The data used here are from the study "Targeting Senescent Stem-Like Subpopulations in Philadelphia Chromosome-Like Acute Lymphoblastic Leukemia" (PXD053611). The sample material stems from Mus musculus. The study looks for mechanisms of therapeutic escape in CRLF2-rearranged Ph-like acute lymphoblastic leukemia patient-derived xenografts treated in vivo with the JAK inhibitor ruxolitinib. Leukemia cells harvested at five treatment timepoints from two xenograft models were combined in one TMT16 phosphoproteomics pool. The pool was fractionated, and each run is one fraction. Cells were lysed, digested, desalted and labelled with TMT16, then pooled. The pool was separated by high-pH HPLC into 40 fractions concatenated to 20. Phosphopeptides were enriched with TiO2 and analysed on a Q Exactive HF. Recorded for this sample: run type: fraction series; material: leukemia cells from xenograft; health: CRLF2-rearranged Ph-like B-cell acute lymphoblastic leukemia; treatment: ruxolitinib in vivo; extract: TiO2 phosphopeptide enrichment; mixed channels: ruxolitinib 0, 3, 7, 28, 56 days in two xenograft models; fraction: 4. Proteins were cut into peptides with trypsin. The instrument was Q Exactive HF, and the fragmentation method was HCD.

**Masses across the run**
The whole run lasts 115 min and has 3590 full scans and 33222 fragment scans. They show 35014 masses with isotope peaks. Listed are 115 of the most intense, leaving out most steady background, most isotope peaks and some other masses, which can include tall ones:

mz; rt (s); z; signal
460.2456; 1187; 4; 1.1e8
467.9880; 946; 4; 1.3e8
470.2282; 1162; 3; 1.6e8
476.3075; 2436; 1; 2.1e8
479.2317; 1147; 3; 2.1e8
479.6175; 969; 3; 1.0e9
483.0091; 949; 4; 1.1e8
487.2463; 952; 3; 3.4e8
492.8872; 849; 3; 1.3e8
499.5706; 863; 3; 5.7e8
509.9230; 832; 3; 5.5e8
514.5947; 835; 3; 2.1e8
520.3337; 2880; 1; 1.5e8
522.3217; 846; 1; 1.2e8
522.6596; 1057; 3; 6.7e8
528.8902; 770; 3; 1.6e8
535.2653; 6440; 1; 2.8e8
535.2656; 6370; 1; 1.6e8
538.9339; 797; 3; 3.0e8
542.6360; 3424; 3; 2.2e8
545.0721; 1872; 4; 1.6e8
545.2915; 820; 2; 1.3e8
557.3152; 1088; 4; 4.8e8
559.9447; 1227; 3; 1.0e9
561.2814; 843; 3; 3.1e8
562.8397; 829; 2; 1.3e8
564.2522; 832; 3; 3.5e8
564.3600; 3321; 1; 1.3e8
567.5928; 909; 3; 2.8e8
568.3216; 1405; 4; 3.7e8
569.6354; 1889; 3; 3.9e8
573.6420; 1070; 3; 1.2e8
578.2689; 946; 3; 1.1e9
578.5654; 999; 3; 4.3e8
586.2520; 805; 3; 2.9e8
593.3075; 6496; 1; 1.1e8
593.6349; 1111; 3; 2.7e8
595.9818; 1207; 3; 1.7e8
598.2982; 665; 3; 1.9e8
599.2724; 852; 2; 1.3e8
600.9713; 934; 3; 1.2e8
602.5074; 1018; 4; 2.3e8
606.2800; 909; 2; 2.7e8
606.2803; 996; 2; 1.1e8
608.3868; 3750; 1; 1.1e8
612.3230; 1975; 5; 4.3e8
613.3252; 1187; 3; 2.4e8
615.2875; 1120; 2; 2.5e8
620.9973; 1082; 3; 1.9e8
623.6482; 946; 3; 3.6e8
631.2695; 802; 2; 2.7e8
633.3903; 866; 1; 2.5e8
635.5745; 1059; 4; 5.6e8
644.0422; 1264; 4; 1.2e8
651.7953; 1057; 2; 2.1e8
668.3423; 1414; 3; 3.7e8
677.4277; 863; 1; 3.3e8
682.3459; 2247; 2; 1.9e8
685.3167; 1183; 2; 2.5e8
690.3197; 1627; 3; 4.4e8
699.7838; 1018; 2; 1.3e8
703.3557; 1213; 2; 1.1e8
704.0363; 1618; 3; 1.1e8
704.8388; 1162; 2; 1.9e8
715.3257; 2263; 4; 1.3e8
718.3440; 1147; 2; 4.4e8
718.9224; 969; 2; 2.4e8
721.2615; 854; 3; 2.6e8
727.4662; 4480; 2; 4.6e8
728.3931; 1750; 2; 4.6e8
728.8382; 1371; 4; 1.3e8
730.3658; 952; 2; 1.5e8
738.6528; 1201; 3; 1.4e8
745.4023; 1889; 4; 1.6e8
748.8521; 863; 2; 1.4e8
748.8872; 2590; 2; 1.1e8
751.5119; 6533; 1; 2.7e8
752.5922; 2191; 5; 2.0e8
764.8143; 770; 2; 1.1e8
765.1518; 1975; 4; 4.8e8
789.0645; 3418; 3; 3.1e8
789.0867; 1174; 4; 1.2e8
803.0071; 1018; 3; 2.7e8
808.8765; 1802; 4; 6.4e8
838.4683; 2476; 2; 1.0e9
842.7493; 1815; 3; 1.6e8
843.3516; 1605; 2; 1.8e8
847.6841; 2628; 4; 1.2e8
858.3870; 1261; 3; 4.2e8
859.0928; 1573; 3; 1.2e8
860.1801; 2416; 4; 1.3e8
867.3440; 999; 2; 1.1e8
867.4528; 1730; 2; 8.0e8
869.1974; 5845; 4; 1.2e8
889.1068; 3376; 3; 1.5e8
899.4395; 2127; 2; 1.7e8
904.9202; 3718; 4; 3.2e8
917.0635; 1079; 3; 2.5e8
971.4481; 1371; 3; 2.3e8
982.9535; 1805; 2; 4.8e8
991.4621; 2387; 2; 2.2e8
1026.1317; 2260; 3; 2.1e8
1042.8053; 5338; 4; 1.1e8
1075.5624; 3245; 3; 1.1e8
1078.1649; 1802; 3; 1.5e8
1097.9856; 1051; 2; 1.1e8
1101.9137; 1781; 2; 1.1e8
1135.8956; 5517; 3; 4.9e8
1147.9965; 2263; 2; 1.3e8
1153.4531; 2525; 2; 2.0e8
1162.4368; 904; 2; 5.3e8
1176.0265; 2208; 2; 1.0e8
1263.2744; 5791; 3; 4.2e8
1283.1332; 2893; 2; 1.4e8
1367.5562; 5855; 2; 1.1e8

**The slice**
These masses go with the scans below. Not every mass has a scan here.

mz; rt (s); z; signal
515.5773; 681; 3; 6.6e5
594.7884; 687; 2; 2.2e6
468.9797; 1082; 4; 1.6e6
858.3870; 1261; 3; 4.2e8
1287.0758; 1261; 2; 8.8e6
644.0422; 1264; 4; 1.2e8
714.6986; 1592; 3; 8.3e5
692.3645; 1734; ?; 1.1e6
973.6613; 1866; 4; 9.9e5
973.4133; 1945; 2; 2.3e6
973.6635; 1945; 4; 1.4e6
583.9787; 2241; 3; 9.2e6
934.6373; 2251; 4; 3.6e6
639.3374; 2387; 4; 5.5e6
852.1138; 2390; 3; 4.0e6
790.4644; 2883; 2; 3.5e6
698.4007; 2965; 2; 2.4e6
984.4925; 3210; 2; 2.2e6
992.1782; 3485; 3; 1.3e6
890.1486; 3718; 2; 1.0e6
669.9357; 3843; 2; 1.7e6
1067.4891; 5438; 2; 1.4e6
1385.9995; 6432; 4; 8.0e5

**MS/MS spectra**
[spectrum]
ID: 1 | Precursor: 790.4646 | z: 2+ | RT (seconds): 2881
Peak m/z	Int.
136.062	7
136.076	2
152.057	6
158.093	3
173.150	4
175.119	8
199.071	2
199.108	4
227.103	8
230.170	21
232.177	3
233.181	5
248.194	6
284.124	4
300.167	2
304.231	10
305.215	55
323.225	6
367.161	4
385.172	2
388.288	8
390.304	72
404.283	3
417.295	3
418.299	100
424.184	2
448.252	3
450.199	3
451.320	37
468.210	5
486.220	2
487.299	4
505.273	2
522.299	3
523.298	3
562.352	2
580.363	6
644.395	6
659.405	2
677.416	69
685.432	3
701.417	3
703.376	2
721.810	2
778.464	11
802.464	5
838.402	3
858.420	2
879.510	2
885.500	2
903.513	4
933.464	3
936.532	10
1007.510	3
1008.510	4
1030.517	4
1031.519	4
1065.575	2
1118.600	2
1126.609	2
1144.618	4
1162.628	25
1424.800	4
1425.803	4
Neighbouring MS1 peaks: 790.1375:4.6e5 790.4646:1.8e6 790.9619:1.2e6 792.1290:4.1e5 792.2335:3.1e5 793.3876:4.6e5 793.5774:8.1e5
Ions assigned:
m/z 451.320: y1 +K(tmtpro)
m/z 580.363: y2 +E
m/z 677.416: y3 +P
m/z 778.464: y4 +T
m/z 879.510: y5 +T
m/z 936.532: y6 +G
m/z 1065.575: y7 +E
m/z 1162.628: y8 +P
m/z 418.299: b1 +(tmtpro)-L
m/z 644.395: b3 +PE
m/z 701.417: b4 +G
m/z 802.464: b5 +T
m/z 903.513: b6 +T
m/z 562.352: y2-H2O
m/z 659.405: y3-H2O
m/z 1144.618: y8-H2O
m/z 885.500: b6-H2O
m/z 390.304: a1
m/z 199.108: TP internal
m/z 227.103: PE internal
m/z 284.124: PEG internal
m/z 385.172: PEGT internal
m/z 486.220: PEGTT internal
m/z 305.215: whole tag
Candidates: {"(tmtpro)-LPEGTTPEK(tmtpro)": "99%"}

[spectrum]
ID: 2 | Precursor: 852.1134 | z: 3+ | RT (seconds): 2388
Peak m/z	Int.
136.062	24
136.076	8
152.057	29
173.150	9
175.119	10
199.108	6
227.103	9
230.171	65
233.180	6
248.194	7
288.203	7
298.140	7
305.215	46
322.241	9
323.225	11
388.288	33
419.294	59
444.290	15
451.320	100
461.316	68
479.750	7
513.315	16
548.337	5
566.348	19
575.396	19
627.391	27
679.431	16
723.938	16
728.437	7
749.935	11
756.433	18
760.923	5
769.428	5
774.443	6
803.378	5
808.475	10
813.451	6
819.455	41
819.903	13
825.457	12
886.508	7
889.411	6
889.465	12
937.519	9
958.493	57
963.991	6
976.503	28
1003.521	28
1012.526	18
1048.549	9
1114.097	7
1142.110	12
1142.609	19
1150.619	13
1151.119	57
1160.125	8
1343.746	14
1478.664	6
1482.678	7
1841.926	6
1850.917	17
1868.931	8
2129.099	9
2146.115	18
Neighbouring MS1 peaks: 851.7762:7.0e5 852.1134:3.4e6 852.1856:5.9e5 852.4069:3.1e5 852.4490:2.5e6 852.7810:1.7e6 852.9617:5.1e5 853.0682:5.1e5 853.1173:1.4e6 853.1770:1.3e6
Ions assigned:
m/z 451.320: y1 +K(tmtpro)
m/z 566.348: y2 +D
m/z 679.431: y3 +L
m/z 808.475: y4 +E
m/z 937.519: y5 +E
m/z 749.935: y7++ +K(tmtpro)E
m/z 461.316: b1 +(tmtpro)-R
m/z 774.443: b4 +PSE
m/z 548.337: y2-H2O
m/z 1048.549: y6-H2O
m/z 627.391: b3-H2O
m/z 756.433: b4-H2O
m/z 958.493: b6-H3PO4
m/z 479.750: b6-H3PO4++
m/z 889.465: b10-H3PO4++
m/z 1003.521: b12-H3PO4++
m/z 819.455: p-H3PO4+++
m/z 305.215: whole tag
Candidates: {"(tmtpro)-RPSES(ph)DK(tmtpro)EEELDK(tmtpro)": "85%", "(tmtpro)-RPS(ph)ESDK(tmtpro)EEELDK(tmtpro)": "15%"}
Localization is not certain.

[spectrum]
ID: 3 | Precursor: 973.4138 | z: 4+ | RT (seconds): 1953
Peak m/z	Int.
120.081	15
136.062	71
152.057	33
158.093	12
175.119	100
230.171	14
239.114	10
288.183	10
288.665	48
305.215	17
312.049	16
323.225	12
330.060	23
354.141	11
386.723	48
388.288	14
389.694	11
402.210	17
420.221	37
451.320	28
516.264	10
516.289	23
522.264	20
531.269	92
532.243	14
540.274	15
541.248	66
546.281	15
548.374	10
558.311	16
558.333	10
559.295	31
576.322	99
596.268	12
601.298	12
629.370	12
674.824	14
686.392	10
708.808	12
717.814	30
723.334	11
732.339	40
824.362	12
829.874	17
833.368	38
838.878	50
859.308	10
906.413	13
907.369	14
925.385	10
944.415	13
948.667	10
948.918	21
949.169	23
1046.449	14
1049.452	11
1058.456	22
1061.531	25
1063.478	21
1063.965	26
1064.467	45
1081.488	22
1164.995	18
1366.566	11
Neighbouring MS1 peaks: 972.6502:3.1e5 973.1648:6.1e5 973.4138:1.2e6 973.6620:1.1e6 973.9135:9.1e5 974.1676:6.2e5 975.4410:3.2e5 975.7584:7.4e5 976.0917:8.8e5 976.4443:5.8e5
Ions assigned:
m/z 175.119: y1 +R
m/z 576.322: y5
m/z 288.665: y5++
m/z 389.694: y7++ +SD
m/z 1081.488: y10 +SSE
m/z 541.248: y10++
m/z 717.814: y13++ +HTD
m/z 838.878: y15++ +LE
m/z 1063.965: y19++
m/z 1164.995: y21++ +SD
m/z 288.183: b2++ +(tmtpro)-RN
m/z 158.093: y1-NH3
m/z 558.311: y5-H2O
m/z 559.295: y5-NH3
m/z 1063.478: y10-H2O
m/z 1064.467: y10-NH3
m/z 532.243: y10-H2O++
m/z 708.808: y13-H2O++
m/z 829.874: y15-H2O++
m/z 558.333: b2-NH3
m/z 629.370: b3-NH3
m/z 686.392: b4-NH3
m/z 386.723: b5-H3PO4++
m/z 1061.531: b8-H3PO4
m/z 531.269: b8-H3PO4++
m/z 674.824: b11-H3PO4++
m/z 732.339: b12-H3PO4++
m/z 833.368: b14-H3PO4++
m/z 1058.456: b18-H3PO4++
m/z 948.667: p-H3PO4++++
m/z 239.114: HT internal
m/z 354.141: HTD internal
m/z 402.210: GTSR internal
m/z 120.081: F immonium
m/z 305.215: whole tag
m/z 948.918: p-H3PO4++++ iso1
m/z 949.169: p-H3PO4++++ iso2
Candidates: {"(tmtpro)-RNAGS(ph)SSDGTEDSDFSTDLEHTDSSESDGTSRR as its M+1 isotope": "75%", "(tmtpro)-RNAGSS(ph)SDGTEDSDFSTDLEHTDSSESDGTSRR as its M+1 isotope": "5%", "another sequence or form": "20%"}
Localization is not certain.

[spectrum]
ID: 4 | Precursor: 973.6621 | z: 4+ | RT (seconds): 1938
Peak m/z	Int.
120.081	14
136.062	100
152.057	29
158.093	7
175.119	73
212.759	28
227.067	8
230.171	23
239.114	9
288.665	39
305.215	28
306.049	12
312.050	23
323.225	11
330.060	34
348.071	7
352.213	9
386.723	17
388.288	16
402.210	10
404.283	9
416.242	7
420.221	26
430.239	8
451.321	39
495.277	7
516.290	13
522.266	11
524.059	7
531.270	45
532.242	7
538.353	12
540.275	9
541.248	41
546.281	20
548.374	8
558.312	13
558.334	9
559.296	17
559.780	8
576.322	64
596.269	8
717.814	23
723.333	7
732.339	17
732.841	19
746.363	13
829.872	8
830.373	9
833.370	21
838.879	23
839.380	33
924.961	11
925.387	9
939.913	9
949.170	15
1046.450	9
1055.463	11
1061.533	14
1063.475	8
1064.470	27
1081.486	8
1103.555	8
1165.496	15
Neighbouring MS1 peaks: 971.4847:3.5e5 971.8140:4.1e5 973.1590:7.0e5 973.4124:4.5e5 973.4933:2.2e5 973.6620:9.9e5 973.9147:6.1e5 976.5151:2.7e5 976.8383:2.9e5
Ions assigned:
m/z 175.119: y1 +R
m/z 576.322: y5
m/z 288.665: y5++
m/z 1081.486: y10
m/z 541.248: y10++
m/z 717.814: y13++ +HTD
m/z 838.879: y15++ +LE
m/z 352.213: b4++
m/z 158.093: y1-NH3
m/z 558.312: y5-H2O
m/z 559.296: y5-NH3
m/z 1063.475: y10-H2O
m/z 1064.470: y10-NH3
m/z 532.242: y10-H2O++
m/z 829.872: y15-H2O++
m/z 1055.463: y19-NH3++
m/z 558.334: b2-NH3
m/z 386.723: b5-H3PO4++
m/z 430.239: b6-H3PO4++
m/z 1061.533: b8-H3PO4
m/z 531.270: b8-H3PO4++
m/z 559.780: b9-H3PO4++
m/z 732.339: b12-H3PO4++
m/z 833.370: b14-H3PO4++
m/z 239.114: HT internal
m/z 402.210: GTSR internal
m/z 120.081: F immonium
m/z 305.215: whole tag
m/z 732.841: b12-H3PO4++ iso1
m/z 830.373: y15-H2O++ iso1
m/z 839.380: y15++ iso1
Candidates: {"(tmtpro)-RNAGS(ph)SSDGTEDSDFSTDLEHTDSSESDGTSRR as its M+2 isotope": "75%", "(tmtpro)-RNAGSS(ph)SDGTEDSDFSTDLEHTDSSESDGTSRR as its M+2 isotope": "10%"}
Localization is not certain.

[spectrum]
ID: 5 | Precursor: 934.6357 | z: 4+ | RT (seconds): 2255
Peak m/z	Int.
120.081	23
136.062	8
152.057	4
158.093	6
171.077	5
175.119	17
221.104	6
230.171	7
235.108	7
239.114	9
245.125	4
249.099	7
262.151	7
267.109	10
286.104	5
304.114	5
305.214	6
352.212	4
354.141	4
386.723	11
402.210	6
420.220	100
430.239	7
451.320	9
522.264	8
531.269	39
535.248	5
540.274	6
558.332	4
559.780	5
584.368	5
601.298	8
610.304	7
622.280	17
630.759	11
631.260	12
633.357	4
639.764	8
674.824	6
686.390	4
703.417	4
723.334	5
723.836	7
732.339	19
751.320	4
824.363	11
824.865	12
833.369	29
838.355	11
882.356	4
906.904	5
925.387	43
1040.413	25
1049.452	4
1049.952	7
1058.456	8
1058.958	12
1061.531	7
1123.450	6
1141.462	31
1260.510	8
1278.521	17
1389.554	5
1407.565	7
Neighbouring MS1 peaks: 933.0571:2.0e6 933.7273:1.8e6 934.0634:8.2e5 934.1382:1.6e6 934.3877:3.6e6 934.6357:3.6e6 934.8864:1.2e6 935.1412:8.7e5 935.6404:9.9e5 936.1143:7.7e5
Ions assigned:
m/z 175.119: y1 +R
m/z 262.151: y2 +S
m/z 420.220: y4 +GT
m/z 535.248: y5 +D
m/z 622.280: y6 +S
m/z 751.320: y7 +E
m/z 838.355: y8 +S
m/z 925.387: y9 +S
m/z 1040.413: y10 +D
m/z 1141.462: y11 +T
m/z 1278.521: y12 +H
m/z 639.764: y12++
m/z 1407.565: y13 +E
m/z 703.417: b4
m/z 352.212: b4++
m/z 882.356: b14++
m/z 158.093: y1-NH3
m/z 245.125: y2-NH3
m/z 402.210: y4-H2O
m/z 1123.450: y11-H2O
m/z 1260.510: y12-H2O
m/z 630.759: y12-H2O++
m/z 1389.554: y13-H2O
m/z 558.332: b2-NH3
m/z 686.390: b4-NH3
m/z 386.723: b5-H3PO4++
m/z 430.239: b6-H3PO4++
m/z 1061.531: b8-H3PO4
m/z 531.269: b8-H3PO4++
m/z 559.780: b9-H3PO4++
m/z 610.304: b10-H3PO4++
m/z 674.824: b11-H3PO4++
m/z 732.339: b12-H3PO4++
m/z 833.369: b14-H3PO4++
m/z 906.904: b15-H3PO4++
m/z 1058.456: b18-H3PO4++
m/z 221.104: HT-H2O internal
m/z 235.108: FS internal
m/z 239.114: HT internal
m/z 249.099: EH-H2O internal
m/z 267.109: EH internal
m/z 286.104: STD-H2O internal
m/z 304.114: STD internal
m/z 354.141: HTD internal
m/z 120.081: F immonium
m/z 305.214: whole tag
m/z 631.260: y12-H2O++ iso1
m/z 1058.958: b18-H3PO4++ iso1
Candidates: {"(tmtpro)-RNAGS(ph)SSDGTEDSDFSTDLEHTDSSESDGTSR as its M+2 isotope": "85%", "(tmtpro)-RNAGSS(ph)SDGTEDSDFSTDLEHTDSSESDGTSR as its M+2 isotope": "10%"}
Localization is not certain.

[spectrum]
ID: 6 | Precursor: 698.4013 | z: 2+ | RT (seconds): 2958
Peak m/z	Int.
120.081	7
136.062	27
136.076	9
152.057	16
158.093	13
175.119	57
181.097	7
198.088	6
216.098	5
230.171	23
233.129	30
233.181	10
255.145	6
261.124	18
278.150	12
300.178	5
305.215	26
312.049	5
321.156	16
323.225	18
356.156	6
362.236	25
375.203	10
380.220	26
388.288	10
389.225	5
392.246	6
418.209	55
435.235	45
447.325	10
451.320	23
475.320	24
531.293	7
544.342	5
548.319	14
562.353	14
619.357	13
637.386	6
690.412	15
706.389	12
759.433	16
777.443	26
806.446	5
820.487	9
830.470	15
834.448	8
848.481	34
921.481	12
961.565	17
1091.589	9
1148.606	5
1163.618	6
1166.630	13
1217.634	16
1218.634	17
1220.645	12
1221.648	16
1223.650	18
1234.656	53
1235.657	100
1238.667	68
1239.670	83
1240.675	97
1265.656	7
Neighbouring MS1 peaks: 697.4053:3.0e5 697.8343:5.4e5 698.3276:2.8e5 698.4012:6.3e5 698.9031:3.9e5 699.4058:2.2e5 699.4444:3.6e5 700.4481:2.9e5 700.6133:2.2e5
Ions assigned:
m/z 175.119: y1 +R
m/z 435.235: y3 +PY
m/z 548.319: y4 +L
m/z 619.357: y5 +A
m/z 706.389: y6 +S
m/z 834.448: y7 +Q
m/z 921.481: y8 +S
m/z 362.236: b1 +(tmtpro)-G
m/z 475.320: b2 +L
m/z 562.353: b3 +S
m/z 690.412: b4 +Q
m/z 777.443: b5 +S
m/z 848.481: b6 +A
m/z 961.565: b7 +L
m/z 158.093: y1-NH3
m/z 321.156: y2-NH3
m/z 418.209: y3-NH3
m/z 531.293: y4-NH3
m/z 544.342: b3-H2O
m/z 759.433: b5-H2O
m/z 830.470: b6-H2O
m/z 447.325: a2
m/z 820.487: a6
m/z 136.076: Y immonium
m/z 305.215: whole tag
Candidates: {"(tmtpro)-GLSQSALPYR": "99%"}

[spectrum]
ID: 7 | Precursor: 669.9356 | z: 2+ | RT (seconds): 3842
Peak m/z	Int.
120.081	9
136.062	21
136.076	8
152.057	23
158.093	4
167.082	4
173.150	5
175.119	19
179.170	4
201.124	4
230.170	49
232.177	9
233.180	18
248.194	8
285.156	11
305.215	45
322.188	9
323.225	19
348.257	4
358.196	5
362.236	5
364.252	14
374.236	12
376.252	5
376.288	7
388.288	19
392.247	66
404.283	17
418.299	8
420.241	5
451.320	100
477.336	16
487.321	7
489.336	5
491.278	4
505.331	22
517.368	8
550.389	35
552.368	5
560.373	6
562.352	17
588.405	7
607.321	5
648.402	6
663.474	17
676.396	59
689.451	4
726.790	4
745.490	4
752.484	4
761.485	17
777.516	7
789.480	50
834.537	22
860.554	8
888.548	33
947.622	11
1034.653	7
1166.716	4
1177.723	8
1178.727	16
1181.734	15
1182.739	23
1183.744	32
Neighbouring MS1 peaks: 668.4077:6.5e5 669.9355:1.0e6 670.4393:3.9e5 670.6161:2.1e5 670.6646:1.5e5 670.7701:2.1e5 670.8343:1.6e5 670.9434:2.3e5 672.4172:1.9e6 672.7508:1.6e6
Ions assigned:
m/z 451.320: y1 +K(tmtpro)
m/z 550.389: y2 +V
m/z 663.474: y3 +L
m/z 777.516: y4 +N
m/z 834.537: y5 +G
m/z 947.622: y6 +I
m/z 392.247: b1 +(tmtpro)-S
m/z 505.331: b2 +I
m/z 562.352: b3 +G
m/z 676.396: b4 +N
m/z 789.480: b5 +L
m/z 888.548: b6 +V
m/z 487.321: b2-H2O
m/z 364.252: a1
m/z 477.336: a2
m/z 648.402: a4
m/z 761.485: a5
m/z 860.554: a6
m/z 285.156: IGN internal
m/z 305.215: whole tag
Candidates: {"(tmtpro)-SIGNLVK(tmtpro)": "99%"}

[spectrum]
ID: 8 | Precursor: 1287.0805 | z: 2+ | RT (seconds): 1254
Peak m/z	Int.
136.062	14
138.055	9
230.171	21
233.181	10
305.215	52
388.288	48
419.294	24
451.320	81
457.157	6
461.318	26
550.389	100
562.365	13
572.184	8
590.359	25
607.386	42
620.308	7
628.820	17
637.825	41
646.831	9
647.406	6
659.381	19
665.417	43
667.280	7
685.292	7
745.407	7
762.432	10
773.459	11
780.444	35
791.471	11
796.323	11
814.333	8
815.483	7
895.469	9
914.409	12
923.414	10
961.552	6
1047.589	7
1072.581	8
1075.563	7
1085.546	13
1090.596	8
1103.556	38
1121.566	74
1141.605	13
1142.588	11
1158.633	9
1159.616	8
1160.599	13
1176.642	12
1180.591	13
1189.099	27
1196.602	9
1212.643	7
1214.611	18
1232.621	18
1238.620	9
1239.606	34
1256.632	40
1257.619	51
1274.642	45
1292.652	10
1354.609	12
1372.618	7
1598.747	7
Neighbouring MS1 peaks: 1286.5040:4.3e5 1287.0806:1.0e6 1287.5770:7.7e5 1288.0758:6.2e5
Ions assigned:
m/z 451.320: y1 +K(tmtpro)
m/z 550.389: y2 +V
m/z 665.417: y3 +D
m/z 780.444: y4 +D
m/z 895.469: y5 +D
m/z 1121.566: y7 +PE
m/z 461.318: b1 +(tmtpro)-R
m/z 590.359: b2 +E
m/z 647.406: y3-H2O
m/z 762.432: y4-H2O
m/z 1103.556: y7-H2O
m/z 659.381: b3-H3PO4
m/z 815.483: b4-H3PO4
m/z 1072.581: b6-H3PO4
m/z 1354.609: b8-H3PO4
m/z 562.365: a2
m/z 457.157: DPED internal
m/z 572.184: PEDDD internal
m/z 305.215: whole tag
Candidates: {"(tmtpro)-RES(ph)RQES(ph)DPEDDDVK(tmtpro)": "99%"}

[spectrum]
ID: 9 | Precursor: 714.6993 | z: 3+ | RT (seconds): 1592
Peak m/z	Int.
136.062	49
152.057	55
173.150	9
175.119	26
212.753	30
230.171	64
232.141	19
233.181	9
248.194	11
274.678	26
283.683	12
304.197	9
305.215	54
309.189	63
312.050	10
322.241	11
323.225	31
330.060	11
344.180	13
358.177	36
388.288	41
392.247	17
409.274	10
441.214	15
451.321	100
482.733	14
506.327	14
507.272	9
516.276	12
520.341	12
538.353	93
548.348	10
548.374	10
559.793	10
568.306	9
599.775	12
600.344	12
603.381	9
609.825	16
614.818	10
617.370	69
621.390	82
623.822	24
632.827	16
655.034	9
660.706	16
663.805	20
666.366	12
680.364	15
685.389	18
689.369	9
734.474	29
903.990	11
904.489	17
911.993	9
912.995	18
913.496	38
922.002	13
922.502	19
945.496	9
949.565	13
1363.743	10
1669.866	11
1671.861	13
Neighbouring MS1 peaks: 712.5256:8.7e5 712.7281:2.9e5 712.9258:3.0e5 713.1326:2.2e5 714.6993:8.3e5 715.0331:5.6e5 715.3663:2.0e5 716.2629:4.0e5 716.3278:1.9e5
Ions assigned:
m/z 451.321: y1 +K(tmtpro)
m/z 538.353: y2 +S
m/z 685.389: y3 +M(ox)
m/z 392.247: b1 +(tmtpro)-S
m/z 548.348: b2 +R
m/z 274.678: b2++
m/z 358.177: b3++ +S(ph)
m/z 520.341: y2-H2O
m/z 621.390: y3-CH4SO
m/z 734.474: y4-CH4SO
m/z 949.565: y6-CH4SO
m/z 1363.743: y10-CH4SO
m/z 617.370: b3-H3PO4
m/z 309.189: b3-H3PO4++
m/z 441.214: b5-H2O++
m/z 516.276: b7-H3PO4++
m/z 559.793: b8-H3PO4++
m/z 599.775: b8-H2O++
m/z 623.822: b9-H3PO4++
m/z 663.805: b9-H2O++
m/z 680.364: b10-H3PO4++
m/z 305.215: whole tag
Candidates: {"(tmtpro)-SRS(ph)PSTESQLM(ox)SK(tmtpro)": "99%"}

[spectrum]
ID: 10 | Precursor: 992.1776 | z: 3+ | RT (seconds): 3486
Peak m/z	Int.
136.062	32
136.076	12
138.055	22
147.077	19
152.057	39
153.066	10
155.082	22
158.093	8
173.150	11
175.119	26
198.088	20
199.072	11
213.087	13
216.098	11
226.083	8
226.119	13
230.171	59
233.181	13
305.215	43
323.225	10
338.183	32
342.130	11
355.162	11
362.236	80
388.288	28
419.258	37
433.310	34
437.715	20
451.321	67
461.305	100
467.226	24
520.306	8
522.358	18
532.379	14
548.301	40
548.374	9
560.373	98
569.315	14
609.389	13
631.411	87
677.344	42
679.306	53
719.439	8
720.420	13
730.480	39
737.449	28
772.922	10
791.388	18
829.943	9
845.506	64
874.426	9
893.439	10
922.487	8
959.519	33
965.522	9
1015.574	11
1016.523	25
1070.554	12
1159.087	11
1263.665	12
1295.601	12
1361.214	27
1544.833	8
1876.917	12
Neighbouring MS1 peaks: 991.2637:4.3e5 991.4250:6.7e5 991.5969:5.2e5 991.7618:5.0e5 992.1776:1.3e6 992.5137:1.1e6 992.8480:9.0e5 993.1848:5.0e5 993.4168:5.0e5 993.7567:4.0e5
Ions assigned:
m/z 451.321: y1 +K(tmtpro)
m/z 522.358: y2 +A
m/z 609.389: y3 +S
m/z 737.449: y4 +Q
m/z 569.315: y7++ +RED
m/z 362.236: b1 +(tmtpro)-G
m/z 461.305: b2 +V
m/z 560.373: b3 +V
m/z 631.411: b4 +A
m/z 730.480: b5 +V
m/z 845.506: b6 +D
m/z 719.439: y4-H2O
m/z 720.420: y4-NH3
m/z 1263.665: y9-H3PO4
m/z 1544.833: y12-H3PO4
m/z 772.922: y12-H3PO4++
m/z 829.943: y14-H3PO4++
m/z 922.487: y16-H3PO4++
m/z 1016.523: y18-H3PO4++
m/z 1159.087: y21-H3PO4++
m/z 1015.574: b8-H2O
m/z 1070.554: b20-H3PO4++
m/z 433.310: a2
m/z 532.379: a3
m/z 959.519: p-H3PO4+++
m/z 155.082: GP internal
m/z 198.088: QS-H2O internal
m/z 216.098: QS internal
m/z 226.119: GPA internal
m/z 305.215: whole tag
Candidates: {"(tmtpro)-GVVAVDSTANGGPALGS(ph)REDQSAK(tmtpro)": "99%"}

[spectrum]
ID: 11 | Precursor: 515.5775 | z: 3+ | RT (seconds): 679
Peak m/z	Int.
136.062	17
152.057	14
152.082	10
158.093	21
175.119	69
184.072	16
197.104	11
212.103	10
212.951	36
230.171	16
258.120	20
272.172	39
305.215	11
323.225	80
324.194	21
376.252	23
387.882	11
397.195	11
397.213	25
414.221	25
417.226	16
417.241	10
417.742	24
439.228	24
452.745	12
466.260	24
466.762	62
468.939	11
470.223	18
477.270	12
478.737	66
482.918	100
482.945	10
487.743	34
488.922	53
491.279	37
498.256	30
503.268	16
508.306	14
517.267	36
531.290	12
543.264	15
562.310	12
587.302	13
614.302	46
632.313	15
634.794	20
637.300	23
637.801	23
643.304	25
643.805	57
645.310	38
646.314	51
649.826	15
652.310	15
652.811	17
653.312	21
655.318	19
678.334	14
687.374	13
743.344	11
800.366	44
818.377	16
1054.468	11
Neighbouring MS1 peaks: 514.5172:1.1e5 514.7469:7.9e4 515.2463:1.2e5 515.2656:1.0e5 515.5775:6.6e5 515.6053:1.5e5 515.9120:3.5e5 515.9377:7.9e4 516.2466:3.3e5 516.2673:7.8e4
Ions assigned:
m/z 175.119: y1 +R
m/z 687.374: y6
m/z 478.737: y9++ +PGD
m/z 543.264: y10++ +E
m/z 649.826: y12++ +RG
m/z 678.334: y13++ +G
m/z 158.093: y1-NH3
m/z 470.223: y9-NH3++
Candidates: {"(ac)-M(ox)GRGEPGDVQGLDR": "50%", "another sequence or form": "50%"}

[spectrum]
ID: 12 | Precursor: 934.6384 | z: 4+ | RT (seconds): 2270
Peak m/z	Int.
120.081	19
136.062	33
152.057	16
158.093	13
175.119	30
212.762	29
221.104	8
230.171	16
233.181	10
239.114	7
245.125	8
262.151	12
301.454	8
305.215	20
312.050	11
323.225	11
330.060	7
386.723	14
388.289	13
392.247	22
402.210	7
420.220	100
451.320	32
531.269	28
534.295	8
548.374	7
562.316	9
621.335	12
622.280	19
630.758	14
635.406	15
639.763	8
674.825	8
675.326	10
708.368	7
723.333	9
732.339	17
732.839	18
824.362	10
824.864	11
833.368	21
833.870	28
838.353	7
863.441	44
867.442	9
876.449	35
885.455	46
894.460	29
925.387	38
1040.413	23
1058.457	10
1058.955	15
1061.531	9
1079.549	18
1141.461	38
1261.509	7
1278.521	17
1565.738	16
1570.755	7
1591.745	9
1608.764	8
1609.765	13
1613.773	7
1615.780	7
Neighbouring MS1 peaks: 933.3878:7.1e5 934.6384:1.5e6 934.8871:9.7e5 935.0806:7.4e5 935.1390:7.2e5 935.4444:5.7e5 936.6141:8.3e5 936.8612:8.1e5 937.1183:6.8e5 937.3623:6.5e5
Ions assigned:
m/z 175.119: y1 +R
m/z 262.151: y2 +S
m/z 420.220: y4 +GT
m/z 622.280: y6 +SD
m/z 838.353: y8 +SE
m/z 925.387: y9 +S
m/z 1040.413: y10 +D
m/z 1141.461: y11 +T
m/z 1278.521: y12 +H
m/z 639.763: y12++
m/z 158.093: y1-NH3
m/z 245.125: y2-NH3
m/z 402.210: y4-H2O
m/z 630.758: y12-H2O++
m/z 386.723: b5-H3PO4++
m/z 1061.531: b8-H3PO4
m/z 531.269: b8-H3PO4++
m/z 674.825: b11-H3PO4++
m/z 732.339: b12-H3PO4++
m/z 833.368: b14-H3PO4++
m/z 1058.457: b18-H3PO4++
m/z 221.104: HT-H2O internal
m/z 239.114: HT internal
m/z 120.081: F immonium
m/z 305.215: whole tag
m/z 675.326: b11-H3PO4++ iso1
m/z 732.839: b12-H3PO4++ iso1
m/z 833.870: b14-H3PO4++ iso1
m/z 1058.955: b18-H3PO4++ iso1
Candidates: {"(tmtpro)-RNAGS(ph)SSDGTEDSDFSTDLEHTDSSESDGTSR as its M+2 isotope": "80%", "(tmtpro)-RNAGSS(ph)SDGTEDSDFSTDLEHTDSSESDGTSR as its M+2 isotope": "5%", "another sequence or form": "15%"}
Localization is not certain.

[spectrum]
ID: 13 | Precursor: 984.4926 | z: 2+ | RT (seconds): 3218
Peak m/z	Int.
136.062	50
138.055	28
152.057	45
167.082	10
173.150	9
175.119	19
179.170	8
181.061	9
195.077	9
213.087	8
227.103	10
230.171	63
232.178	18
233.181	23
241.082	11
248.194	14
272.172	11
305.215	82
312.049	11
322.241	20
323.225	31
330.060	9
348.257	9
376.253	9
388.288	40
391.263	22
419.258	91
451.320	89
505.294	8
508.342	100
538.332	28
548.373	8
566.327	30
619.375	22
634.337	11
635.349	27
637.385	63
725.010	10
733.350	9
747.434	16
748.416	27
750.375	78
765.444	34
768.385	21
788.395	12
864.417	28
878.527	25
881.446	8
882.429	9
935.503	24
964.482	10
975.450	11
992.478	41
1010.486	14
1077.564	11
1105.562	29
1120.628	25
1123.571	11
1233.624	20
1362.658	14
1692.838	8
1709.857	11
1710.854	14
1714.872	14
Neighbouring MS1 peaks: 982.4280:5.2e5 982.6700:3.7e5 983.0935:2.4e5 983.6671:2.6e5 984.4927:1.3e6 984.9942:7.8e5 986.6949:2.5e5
Ions assigned:
m/z 451.320: y1 +K(tmtpro)
m/z 508.342: y2 +G
m/z 637.385: y3 +E
m/z 765.444: y4 +Q
m/z 878.527: y5 +L
m/z 1120.628: y7 +NQ
m/z 419.258: b1 +(tmtpro)-N
m/z 566.327: b2 +F
m/z 619.375: y3-H2O
m/z 747.434: y4-H2O
m/z 748.416: y4-NH3
m/z 635.349: b3-H3PO4
m/z 750.375: b4-H3PO4
m/z 864.417: b5-H3PO4
m/z 992.478: b6-H3PO4
m/z 1105.562: b7-H3PO4
m/z 1233.624: b8-H3PO4
m/z 1362.658: b9-H3PO4
m/z 391.263: a1
m/z 538.332: a2
m/z 935.503: p-H3PO4++
m/z 305.215: whole tag
Candidates: {"(tmtpro)-NFS(ph)DNQLQEGK(tmtpro)": "99%"}

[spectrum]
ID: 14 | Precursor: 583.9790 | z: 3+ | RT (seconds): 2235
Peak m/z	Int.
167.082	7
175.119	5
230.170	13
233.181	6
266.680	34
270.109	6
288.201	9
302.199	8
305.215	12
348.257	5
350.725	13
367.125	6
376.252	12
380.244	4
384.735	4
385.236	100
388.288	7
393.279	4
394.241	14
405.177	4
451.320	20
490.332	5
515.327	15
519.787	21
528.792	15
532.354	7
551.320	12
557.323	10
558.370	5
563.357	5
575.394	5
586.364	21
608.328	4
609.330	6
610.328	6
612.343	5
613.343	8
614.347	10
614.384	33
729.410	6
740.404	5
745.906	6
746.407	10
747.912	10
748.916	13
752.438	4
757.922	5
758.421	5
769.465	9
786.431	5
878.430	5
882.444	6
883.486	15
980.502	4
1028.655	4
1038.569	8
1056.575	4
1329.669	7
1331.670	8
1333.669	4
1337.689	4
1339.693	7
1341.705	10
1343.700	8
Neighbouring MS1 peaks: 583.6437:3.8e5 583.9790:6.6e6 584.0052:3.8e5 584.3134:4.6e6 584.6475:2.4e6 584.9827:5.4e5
Ions assigned:
m/z 451.320: y1 +K(tmtpro)
m/z 614.384: y2 +Y
m/z 729.410: y3 +D
m/z 786.431: y4 +G
m/z 883.486: y5 +P
m/z 376.252: b1 +(tmtpro)-A
m/z 532.354: b2 +R
m/z 266.680: b2++
m/z 302.199: b3++ +A
m/z 350.725: b4++ +P
m/z 515.327: b2-NH3
m/z 586.364: b3-NH3
m/z 769.465: b5-H3PO4
m/z 385.236: b5-H3PO4++
m/z 1038.569: b8-H3PO4
m/z 519.787: b8-H3PO4++
m/z 348.257: a1
m/z 575.394: a3
m/z 551.320: p-H3PO4+++
m/z 270.109: PGD internal
m/z 305.215: whole tag
Candidates: {"(tmtpro)-ARAPS(ph)PGDYK(tmtpro)": "99%"}

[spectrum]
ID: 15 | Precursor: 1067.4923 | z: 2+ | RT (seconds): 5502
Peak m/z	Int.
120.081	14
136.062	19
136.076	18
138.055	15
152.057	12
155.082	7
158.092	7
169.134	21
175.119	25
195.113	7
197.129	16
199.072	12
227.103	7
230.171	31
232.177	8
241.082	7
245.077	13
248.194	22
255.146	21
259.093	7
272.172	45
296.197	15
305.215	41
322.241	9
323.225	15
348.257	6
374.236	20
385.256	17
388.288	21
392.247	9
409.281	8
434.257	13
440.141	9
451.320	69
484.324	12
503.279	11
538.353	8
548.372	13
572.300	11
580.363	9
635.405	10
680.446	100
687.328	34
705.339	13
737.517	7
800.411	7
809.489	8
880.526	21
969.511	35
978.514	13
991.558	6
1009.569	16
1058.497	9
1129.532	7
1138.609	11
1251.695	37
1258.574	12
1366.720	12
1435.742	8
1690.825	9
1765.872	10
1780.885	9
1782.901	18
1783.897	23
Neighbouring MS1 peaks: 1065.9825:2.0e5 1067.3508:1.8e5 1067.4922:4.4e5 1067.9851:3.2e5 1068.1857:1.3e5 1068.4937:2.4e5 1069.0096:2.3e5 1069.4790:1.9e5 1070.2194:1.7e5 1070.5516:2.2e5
Ions assigned:
m/z 175.119: y1 +R
m/z 272.172: y2 +P
m/z 385.256: y3 +I
m/z 484.324: y4 +V
m/z 680.446: y6 +PV
m/z 809.489: y7 +E
m/z 880.526: y8 +A
m/z 1009.569: y9 +E
m/z 1138.609: y10 +E
m/z 1251.695: y11 +L
m/z 1366.720: y12 +D
m/z 158.092: y1-NH3
m/z 255.146: y2-NH3
m/z 991.558: y9-H2O
m/z 1435.742: y13-H3PO4
m/z 503.279: b2-H3PO4
m/z 296.197: PVV internal
m/z 409.281: PVVI internal
m/z 305.215: whole tag
Candidates: {"(tmtpro)-S(ph)ES(ph)DLEEAEPVVIPR": "99%"}

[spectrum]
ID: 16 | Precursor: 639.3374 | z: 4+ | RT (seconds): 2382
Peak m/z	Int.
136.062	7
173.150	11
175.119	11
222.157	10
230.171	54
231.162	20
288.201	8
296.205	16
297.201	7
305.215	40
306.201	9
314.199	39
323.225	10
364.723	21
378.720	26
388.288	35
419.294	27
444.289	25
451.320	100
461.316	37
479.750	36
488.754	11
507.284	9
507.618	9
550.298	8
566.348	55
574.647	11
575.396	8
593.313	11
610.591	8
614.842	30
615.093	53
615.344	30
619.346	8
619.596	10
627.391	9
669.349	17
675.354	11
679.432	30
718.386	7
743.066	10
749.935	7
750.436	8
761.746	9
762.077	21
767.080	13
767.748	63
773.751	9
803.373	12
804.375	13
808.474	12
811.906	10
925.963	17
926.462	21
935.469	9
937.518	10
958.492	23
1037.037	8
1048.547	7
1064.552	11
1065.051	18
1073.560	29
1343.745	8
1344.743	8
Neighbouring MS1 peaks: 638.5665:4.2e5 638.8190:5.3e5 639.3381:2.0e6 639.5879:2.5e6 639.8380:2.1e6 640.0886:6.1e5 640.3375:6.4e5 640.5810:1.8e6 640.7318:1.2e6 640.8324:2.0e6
Same neutral mass as scan 2, at another charge and at about the same time. A modification may sit on another residue here, which would move the fragments between the two sites. Recurring here: scan 2's b1, y1, y2, y3, y4, y5 and y7++.
Ions assigned:
m/z 451.320: y1 +K(tmtpro)
m/z 566.348: y2 +D
m/z 679.432: y3 +L
m/z 808.474: y4 +E
m/z 937.518: y5 +E
m/z 749.935: y7++ +K(tmtpro)E
m/z 461.316: b1 +(tmtpro)-R
m/z 231.162: b1++
m/z 1048.547: y6-H2O
m/z 627.391: b3-H3PO4
m/z 314.199: b3-H3PO4++
m/z 378.720: b4-H3PO4++
m/z 958.492: b6-H3PO4
m/z 479.750: b6-H3PO4++
m/z 614.842: p-H3PO4++++
m/z 305.215: whole tag
m/z 615.093: p-H3PO4++++ iso1
m/z 615.344: p-H3PO4++++ iso2
m/z 750.436: y7++ iso1
Candidates: {"(tmtpro)-RPS(ph)ESDK(tmtpro)EEELDK(tmtpro)": "99%"}

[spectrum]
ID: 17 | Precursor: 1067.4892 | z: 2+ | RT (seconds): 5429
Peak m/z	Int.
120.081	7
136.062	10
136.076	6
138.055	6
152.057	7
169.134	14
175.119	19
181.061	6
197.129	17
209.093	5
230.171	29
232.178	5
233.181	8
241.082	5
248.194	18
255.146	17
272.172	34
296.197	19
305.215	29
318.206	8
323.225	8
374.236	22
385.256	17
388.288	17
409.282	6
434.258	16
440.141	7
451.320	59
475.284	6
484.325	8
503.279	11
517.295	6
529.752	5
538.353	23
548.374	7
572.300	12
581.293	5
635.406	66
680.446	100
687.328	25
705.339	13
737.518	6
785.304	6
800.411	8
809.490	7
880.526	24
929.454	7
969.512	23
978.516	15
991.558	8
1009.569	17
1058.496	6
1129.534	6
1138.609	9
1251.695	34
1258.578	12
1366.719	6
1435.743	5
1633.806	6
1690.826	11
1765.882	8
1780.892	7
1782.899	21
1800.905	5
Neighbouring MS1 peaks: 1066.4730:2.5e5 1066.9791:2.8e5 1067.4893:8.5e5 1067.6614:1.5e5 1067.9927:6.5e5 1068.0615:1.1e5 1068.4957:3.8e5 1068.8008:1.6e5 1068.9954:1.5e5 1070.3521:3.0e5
The same precursor as scan 15. The peaks in common include that scan's y4, y6, y7, y8, y9, y10, y11 and y12.
Ions assigned:
m/z 175.119: y1 +R
m/z 272.172: y2 +P
m/z 385.256: y3 +I
m/z 484.325: y4 +V
m/z 680.446: y6 +PV
m/z 809.490: y7 +E
m/z 880.526: y8 +A
m/z 1009.569: y9 +E
m/z 1138.609: y10 +E
m/z 1251.695: y11 +L
m/z 1366.719: y12 +D
m/z 255.146: y2-NH3
m/z 991.558: y9-H2O
m/z 1435.743: y13-H3PO4
m/z 503.279: b2-H3PO4
m/z 785.304: b4-H3PO4
m/z 296.197: PVV internal
m/z 409.282: PVVI internal
m/z 305.215: whole tag
Candidates: {"(tmtpro)-S(ph)ES(ph)DLEEAEPVVIPR": "99%"}

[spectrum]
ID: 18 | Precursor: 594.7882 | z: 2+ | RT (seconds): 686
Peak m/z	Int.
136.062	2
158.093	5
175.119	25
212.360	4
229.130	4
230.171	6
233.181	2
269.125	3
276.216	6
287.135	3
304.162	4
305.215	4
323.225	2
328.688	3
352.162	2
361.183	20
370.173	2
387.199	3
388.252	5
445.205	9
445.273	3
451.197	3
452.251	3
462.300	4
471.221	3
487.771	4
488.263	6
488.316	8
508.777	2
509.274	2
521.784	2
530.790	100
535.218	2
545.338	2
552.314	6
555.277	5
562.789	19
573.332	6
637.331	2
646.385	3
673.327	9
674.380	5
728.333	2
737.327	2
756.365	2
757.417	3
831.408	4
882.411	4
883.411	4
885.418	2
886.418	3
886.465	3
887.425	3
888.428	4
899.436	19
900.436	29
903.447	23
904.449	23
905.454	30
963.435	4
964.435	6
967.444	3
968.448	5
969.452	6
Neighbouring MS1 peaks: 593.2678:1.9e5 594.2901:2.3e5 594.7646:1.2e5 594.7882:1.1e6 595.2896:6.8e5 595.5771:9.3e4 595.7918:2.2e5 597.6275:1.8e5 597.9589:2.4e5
Ions assigned:
m/z 175.119: y1 +R
m/z 304.162: y2 +E
m/z 451.197: y3 +M(ox)
m/z 737.327: y6 +GQT
m/z 452.251: b1 +(tmtpro)-M(ox)
m/z 509.274: b2 +G
m/z 637.331: b3 +Q
m/z 885.418: b5 +TM(ox)
m/z 158.093: y1-NH3
m/z 287.135: y2-NH3
m/z 387.199: y3-CH4SO
m/z 535.218: y4-NH3
m/z 673.327: y6-CH4SO
m/z 445.273: b2-CH4SO
m/z 573.332: b3-CH4SO
m/z 674.380: b4-CH4SO
m/z 562.789: p-CH4SO++
m/z 305.215: whole tag
Candidates: {"(tmtpro)-M(ox)GQTM(ox)ER": "90%"}

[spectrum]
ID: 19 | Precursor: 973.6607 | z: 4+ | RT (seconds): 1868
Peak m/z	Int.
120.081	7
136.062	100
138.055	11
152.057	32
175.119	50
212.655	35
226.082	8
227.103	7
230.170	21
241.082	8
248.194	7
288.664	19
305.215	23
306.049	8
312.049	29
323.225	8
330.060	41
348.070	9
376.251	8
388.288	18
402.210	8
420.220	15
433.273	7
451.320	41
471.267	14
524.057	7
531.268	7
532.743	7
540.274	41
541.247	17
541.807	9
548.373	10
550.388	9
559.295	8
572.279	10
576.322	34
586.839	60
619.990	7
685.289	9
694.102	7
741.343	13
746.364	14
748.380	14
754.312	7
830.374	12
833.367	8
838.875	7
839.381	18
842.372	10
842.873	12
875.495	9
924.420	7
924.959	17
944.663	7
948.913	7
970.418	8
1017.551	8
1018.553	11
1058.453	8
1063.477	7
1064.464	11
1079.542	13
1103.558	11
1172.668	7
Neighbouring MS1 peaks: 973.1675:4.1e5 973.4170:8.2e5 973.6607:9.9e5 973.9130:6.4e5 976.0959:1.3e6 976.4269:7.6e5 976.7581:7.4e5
Ions assigned:
m/z 175.119: y1 +R
m/z 576.322: y5
m/z 288.664: y5++
m/z 541.247: y10++
m/z 838.875: y15++
m/z 1079.542: b8
m/z 540.274: b8++
m/z 741.343: b12++
m/z 559.295: y5-NH3
m/z 1063.477: y10-H2O
m/z 1064.464: y10-NH3
m/z 531.268: b8-H2O++
m/z 833.367: b14-H3PO4++
m/z 1058.453: b18-H3PO4++
m/z 402.210: GTSR internal
m/z 120.081: F immonium
m/z 305.215: whole tag
m/z 839.381: y15++ iso1
Candidates: {"(tmtpro)-RNAGSSSDGTEDS(ph)DFSTDLEHTDSSESDGTSRR as its M+2 isotope": "20%", "(tmtpro)-RNAGSSSDGTEDSDFS(ph)TDLEHTDSSESDGTSRR as its M+2 isotope": "20%", "(tmtpro)-RNAGSSSDGTEDSDFST(ph)DLEHTDSSESDGTSRR as its M+2 isotope": "15%", "another sequence or form": "45%"}
Localization is not certain.

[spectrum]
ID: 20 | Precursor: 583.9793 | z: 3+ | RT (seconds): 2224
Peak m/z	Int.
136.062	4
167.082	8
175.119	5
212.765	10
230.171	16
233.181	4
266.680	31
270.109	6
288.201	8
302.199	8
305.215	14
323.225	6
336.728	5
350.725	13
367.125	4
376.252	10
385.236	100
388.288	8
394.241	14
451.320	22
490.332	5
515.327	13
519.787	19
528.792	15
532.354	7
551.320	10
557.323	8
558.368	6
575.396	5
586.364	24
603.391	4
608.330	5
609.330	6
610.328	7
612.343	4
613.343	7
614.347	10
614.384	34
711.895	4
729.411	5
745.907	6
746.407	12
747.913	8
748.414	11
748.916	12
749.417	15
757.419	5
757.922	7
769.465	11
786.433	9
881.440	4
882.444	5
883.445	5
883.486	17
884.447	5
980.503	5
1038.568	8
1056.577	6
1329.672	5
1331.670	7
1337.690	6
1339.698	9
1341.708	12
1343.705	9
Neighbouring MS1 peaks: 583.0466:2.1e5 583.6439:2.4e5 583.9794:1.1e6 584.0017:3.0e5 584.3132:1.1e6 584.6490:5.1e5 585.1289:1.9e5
The same precursor as scan 14 and at about the same time. Recurring here: that scan's b2++, b3++, b4++, y1, y2, y3, y4 and y5.
Ions assigned:
m/z 451.320: y1 +K(tmtpro)
m/z 614.384: y2 +Y
m/z 729.411: y3 +D
m/z 786.433: y4 +G
m/z 883.486: y5 +P
m/z 376.252: b1 +(tmtpro)-A
m/z 532.354: b2 +R
m/z 266.680: b2++
m/z 603.391: b3 +A
m/z 302.199: b3++
m/z 350.725: b4++ +P
m/z 515.327: b2-NH3
m/z 586.364: b3-NH3
m/z 769.465: b5-H3PO4
m/z 385.236: b5-H3PO4++
m/z 1038.568: b8-H3PO4
m/z 519.787: b8-H3PO4++
m/z 575.396: a3
m/z 551.320: p-H3PO4+++
m/z 270.109: PGD internal
m/z 305.215: whole tag
Candidates: {"(tmtpro)-ARAPS(ph)PGDYK(tmtpro)": "99%"}

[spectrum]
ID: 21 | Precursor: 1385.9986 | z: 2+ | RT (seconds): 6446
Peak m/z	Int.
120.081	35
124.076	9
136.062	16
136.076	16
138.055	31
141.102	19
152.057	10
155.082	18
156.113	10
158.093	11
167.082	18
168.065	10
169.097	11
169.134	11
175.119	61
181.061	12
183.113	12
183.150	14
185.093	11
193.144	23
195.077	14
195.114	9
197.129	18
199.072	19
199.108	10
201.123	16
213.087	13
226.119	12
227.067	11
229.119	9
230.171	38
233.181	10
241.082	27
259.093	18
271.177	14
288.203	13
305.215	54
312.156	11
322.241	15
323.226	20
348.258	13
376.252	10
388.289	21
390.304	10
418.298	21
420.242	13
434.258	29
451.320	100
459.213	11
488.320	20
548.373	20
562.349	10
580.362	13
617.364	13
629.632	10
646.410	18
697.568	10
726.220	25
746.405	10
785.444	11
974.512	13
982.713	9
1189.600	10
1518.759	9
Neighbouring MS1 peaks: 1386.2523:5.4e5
Ions assigned: none made
Candidates: no reliable match

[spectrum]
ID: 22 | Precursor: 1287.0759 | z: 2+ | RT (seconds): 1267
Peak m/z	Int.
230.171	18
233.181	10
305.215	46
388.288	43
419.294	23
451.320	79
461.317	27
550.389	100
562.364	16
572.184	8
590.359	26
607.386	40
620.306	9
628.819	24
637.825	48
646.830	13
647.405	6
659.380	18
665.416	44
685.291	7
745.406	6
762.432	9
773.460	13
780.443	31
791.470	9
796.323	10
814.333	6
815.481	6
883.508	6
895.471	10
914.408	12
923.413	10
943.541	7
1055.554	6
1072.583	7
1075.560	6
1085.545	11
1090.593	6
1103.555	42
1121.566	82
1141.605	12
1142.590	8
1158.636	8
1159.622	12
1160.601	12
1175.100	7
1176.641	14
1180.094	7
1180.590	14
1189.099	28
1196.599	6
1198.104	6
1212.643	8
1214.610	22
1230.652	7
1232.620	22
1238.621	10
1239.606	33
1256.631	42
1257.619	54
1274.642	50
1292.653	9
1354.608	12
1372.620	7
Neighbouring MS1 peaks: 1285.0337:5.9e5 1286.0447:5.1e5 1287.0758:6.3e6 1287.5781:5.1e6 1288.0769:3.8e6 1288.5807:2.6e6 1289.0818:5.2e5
Same precursor as scan 8 and at about the same time. Shared peaks include scan 8's b1, b2, y1, y2, y3, y4, y5 and y7.
Ions assigned:
m/z 451.320: y1 +K(tmtpro)
m/z 550.389: y2 +V
m/z 665.416: y3 +D
m/z 780.443: y4 +D
m/z 895.471: y5 +D
m/z 1121.566: y7 +PE
m/z 461.317: b1 +(tmtpro)-R
m/z 590.359: b2 +E
m/z 647.405: y3-H2O
m/z 762.432: y4-H2O
m/z 1103.555: y7-H2O
m/z 659.380: b3-H3PO4
m/z 815.481: b4-H3PO4
m/z 943.541: b5-H3PO4
m/z 1072.583: b6-H3PO4
m/z 1354.608: b8-H3PO4
m/z 562.364: a2
m/z 572.184: PEDDD internal
m/z 305.215: whole tag
Candidates: {"(tmtpro)-RES(ph)RQES(ph)DPEDDDVK(tmtpro)": "99%"}

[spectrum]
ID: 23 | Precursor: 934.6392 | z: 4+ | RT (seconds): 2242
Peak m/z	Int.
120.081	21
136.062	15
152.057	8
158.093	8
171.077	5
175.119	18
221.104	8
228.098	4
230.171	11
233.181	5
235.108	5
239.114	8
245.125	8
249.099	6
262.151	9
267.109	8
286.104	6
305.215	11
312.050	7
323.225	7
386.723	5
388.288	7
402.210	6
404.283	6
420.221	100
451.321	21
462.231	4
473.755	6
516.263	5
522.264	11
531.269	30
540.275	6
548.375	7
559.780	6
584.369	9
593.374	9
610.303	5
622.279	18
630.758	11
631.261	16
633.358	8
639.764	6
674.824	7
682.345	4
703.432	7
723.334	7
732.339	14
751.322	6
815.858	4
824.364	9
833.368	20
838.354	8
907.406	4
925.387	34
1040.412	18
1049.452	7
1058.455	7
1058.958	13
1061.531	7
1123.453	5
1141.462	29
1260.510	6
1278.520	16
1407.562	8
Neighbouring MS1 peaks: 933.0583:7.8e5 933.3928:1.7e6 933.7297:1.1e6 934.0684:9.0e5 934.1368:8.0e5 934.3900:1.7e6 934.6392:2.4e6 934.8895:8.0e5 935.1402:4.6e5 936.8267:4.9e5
Ions assigned:
m/z 175.119: y1 +R
m/z 262.151: y2 +S
m/z 420.221: y4 +GT
m/z 622.279: y6 +SD
m/z 751.322: y7 +E
m/z 838.354: y8 +S
m/z 925.387: y9 +S
m/z 1040.412: y10 +D
m/z 1141.462: y11 +T
m/z 1278.520: y12 +H
m/z 639.764: y12++
m/z 1407.562: y13 +E
m/z 158.093: y1-NH3
m/z 245.125: y2-NH3
m/z 402.210: y4-H2O
m/z 1123.453: y11-H2O
m/z 1260.510: y12-H2O
m/z 630.758: y12-H2O++
m/z 386.723: b5-H3PO4++
m/z 473.755: b7-H3PO4++
m/z 1061.531: b8-H3PO4
m/z 531.269: b8-H3PO4++
m/z 559.780: b9-H3PO4++
m/z 610.303: b10-H3PO4++
m/z 674.824: b11-H3PO4++
m/z 732.339: b12-H3PO4++
m/z 833.368: b14-H3PO4++
m/z 1058.455: b18-H3PO4++
m/z 221.104: HT-H2O internal
m/z 235.108: FS internal
m/z 239.114: HT internal
m/z 249.099: EH-H2O internal
m/z 267.109: EH internal
m/z 120.081: F immonium
m/z 305.215: whole tag
m/z 631.261: y12-H2O++ iso1
m/z 1058.958: b18-H3PO4++ iso1
Candidates: {"(tmtpro)-RNAGS(ph)SSDGTEDSDFSTDLEHTDSSESDGTSR as its M+2 isotope": "80%", "(tmtpro)-RNAGSSS(ph)DGTEDSDFSTDLEHTDSSESDGTSR as its M+2 isotope": "10%", "(tmtpro)-RNAGSS(ph)SDGTEDSDFSTDLEHTDSSESDGTSR as its M+2 isotope": "5%"}
Localization is not certain.

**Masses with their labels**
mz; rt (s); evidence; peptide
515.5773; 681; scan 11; (ac)-M(ox)GRGEPGDVQGLDR (uncertain)
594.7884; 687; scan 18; (tmtpro)-M(ox)GQTM(ox)ER
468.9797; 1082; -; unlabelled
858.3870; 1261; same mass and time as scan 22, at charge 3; (tmtpro)-RES(ph)RQES(ph)DPEDDDVK(tmtpro)
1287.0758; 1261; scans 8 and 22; (tmtpro)-RES(ph)RQES(ph)DPEDDDVK(tmtpro)
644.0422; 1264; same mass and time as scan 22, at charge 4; (tmtpro)-RES(ph)RQES(ph)DPEDDDVK(tmtpro)
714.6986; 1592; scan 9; (tmtpro)-SRS(ph)PSTESQLM(ox)SK(tmtpro)
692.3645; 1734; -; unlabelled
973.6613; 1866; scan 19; (tmtpro)-RNAGSSSDGTEDS(ph)DFSTDLEHTDSSESDGTSRR as its M+2 isotope (only a guess)
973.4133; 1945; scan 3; (tmtpro)-RNAGS(ph)SSDGTEDSDFSTDLEHTDSSESDGTSRR as its M+1 isotope (site uncertain)
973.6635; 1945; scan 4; (tmtpro)-RNAGS(ph)SSDGTEDSDFSTDLEHTDSSESDGTSRR as its M+2 isotope (site uncertain)
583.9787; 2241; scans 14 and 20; (tmtpro)-ARAPS(ph)PGDYK(tmtpro)
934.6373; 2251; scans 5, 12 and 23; (tmtpro)-RNAGS(ph)SSDGTEDSDFSTDLEHTDSSESDGTSR as its M+2 isotope (site uncertain)
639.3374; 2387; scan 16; (tmtpro)-RPS(ph)ESDK(tmtpro)EEELDK(tmtpro)
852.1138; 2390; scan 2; (tmtpro)-RPSES(ph)DK(tmtpro)EEELDK(tmtpro) (site uncertain)
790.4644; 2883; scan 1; (tmtpro)-LPEGTTPEK(tmtpro)
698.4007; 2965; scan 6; (tmtpro)-GLSQSALPYR
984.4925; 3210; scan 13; (tmtpro)-NFS(ph)DNQLQEGK(tmtpro)
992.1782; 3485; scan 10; (tmtpro)-GVVAVDSTANGGPALGS(ph)REDQSAK(tmtpro)
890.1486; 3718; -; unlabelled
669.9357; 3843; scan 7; (tmtpro)-SIGNLVK(tmtpro)
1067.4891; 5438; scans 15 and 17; (tmtpro)-S(ph)ES(ph)DLEEAEPVVIPR
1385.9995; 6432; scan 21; unlabelled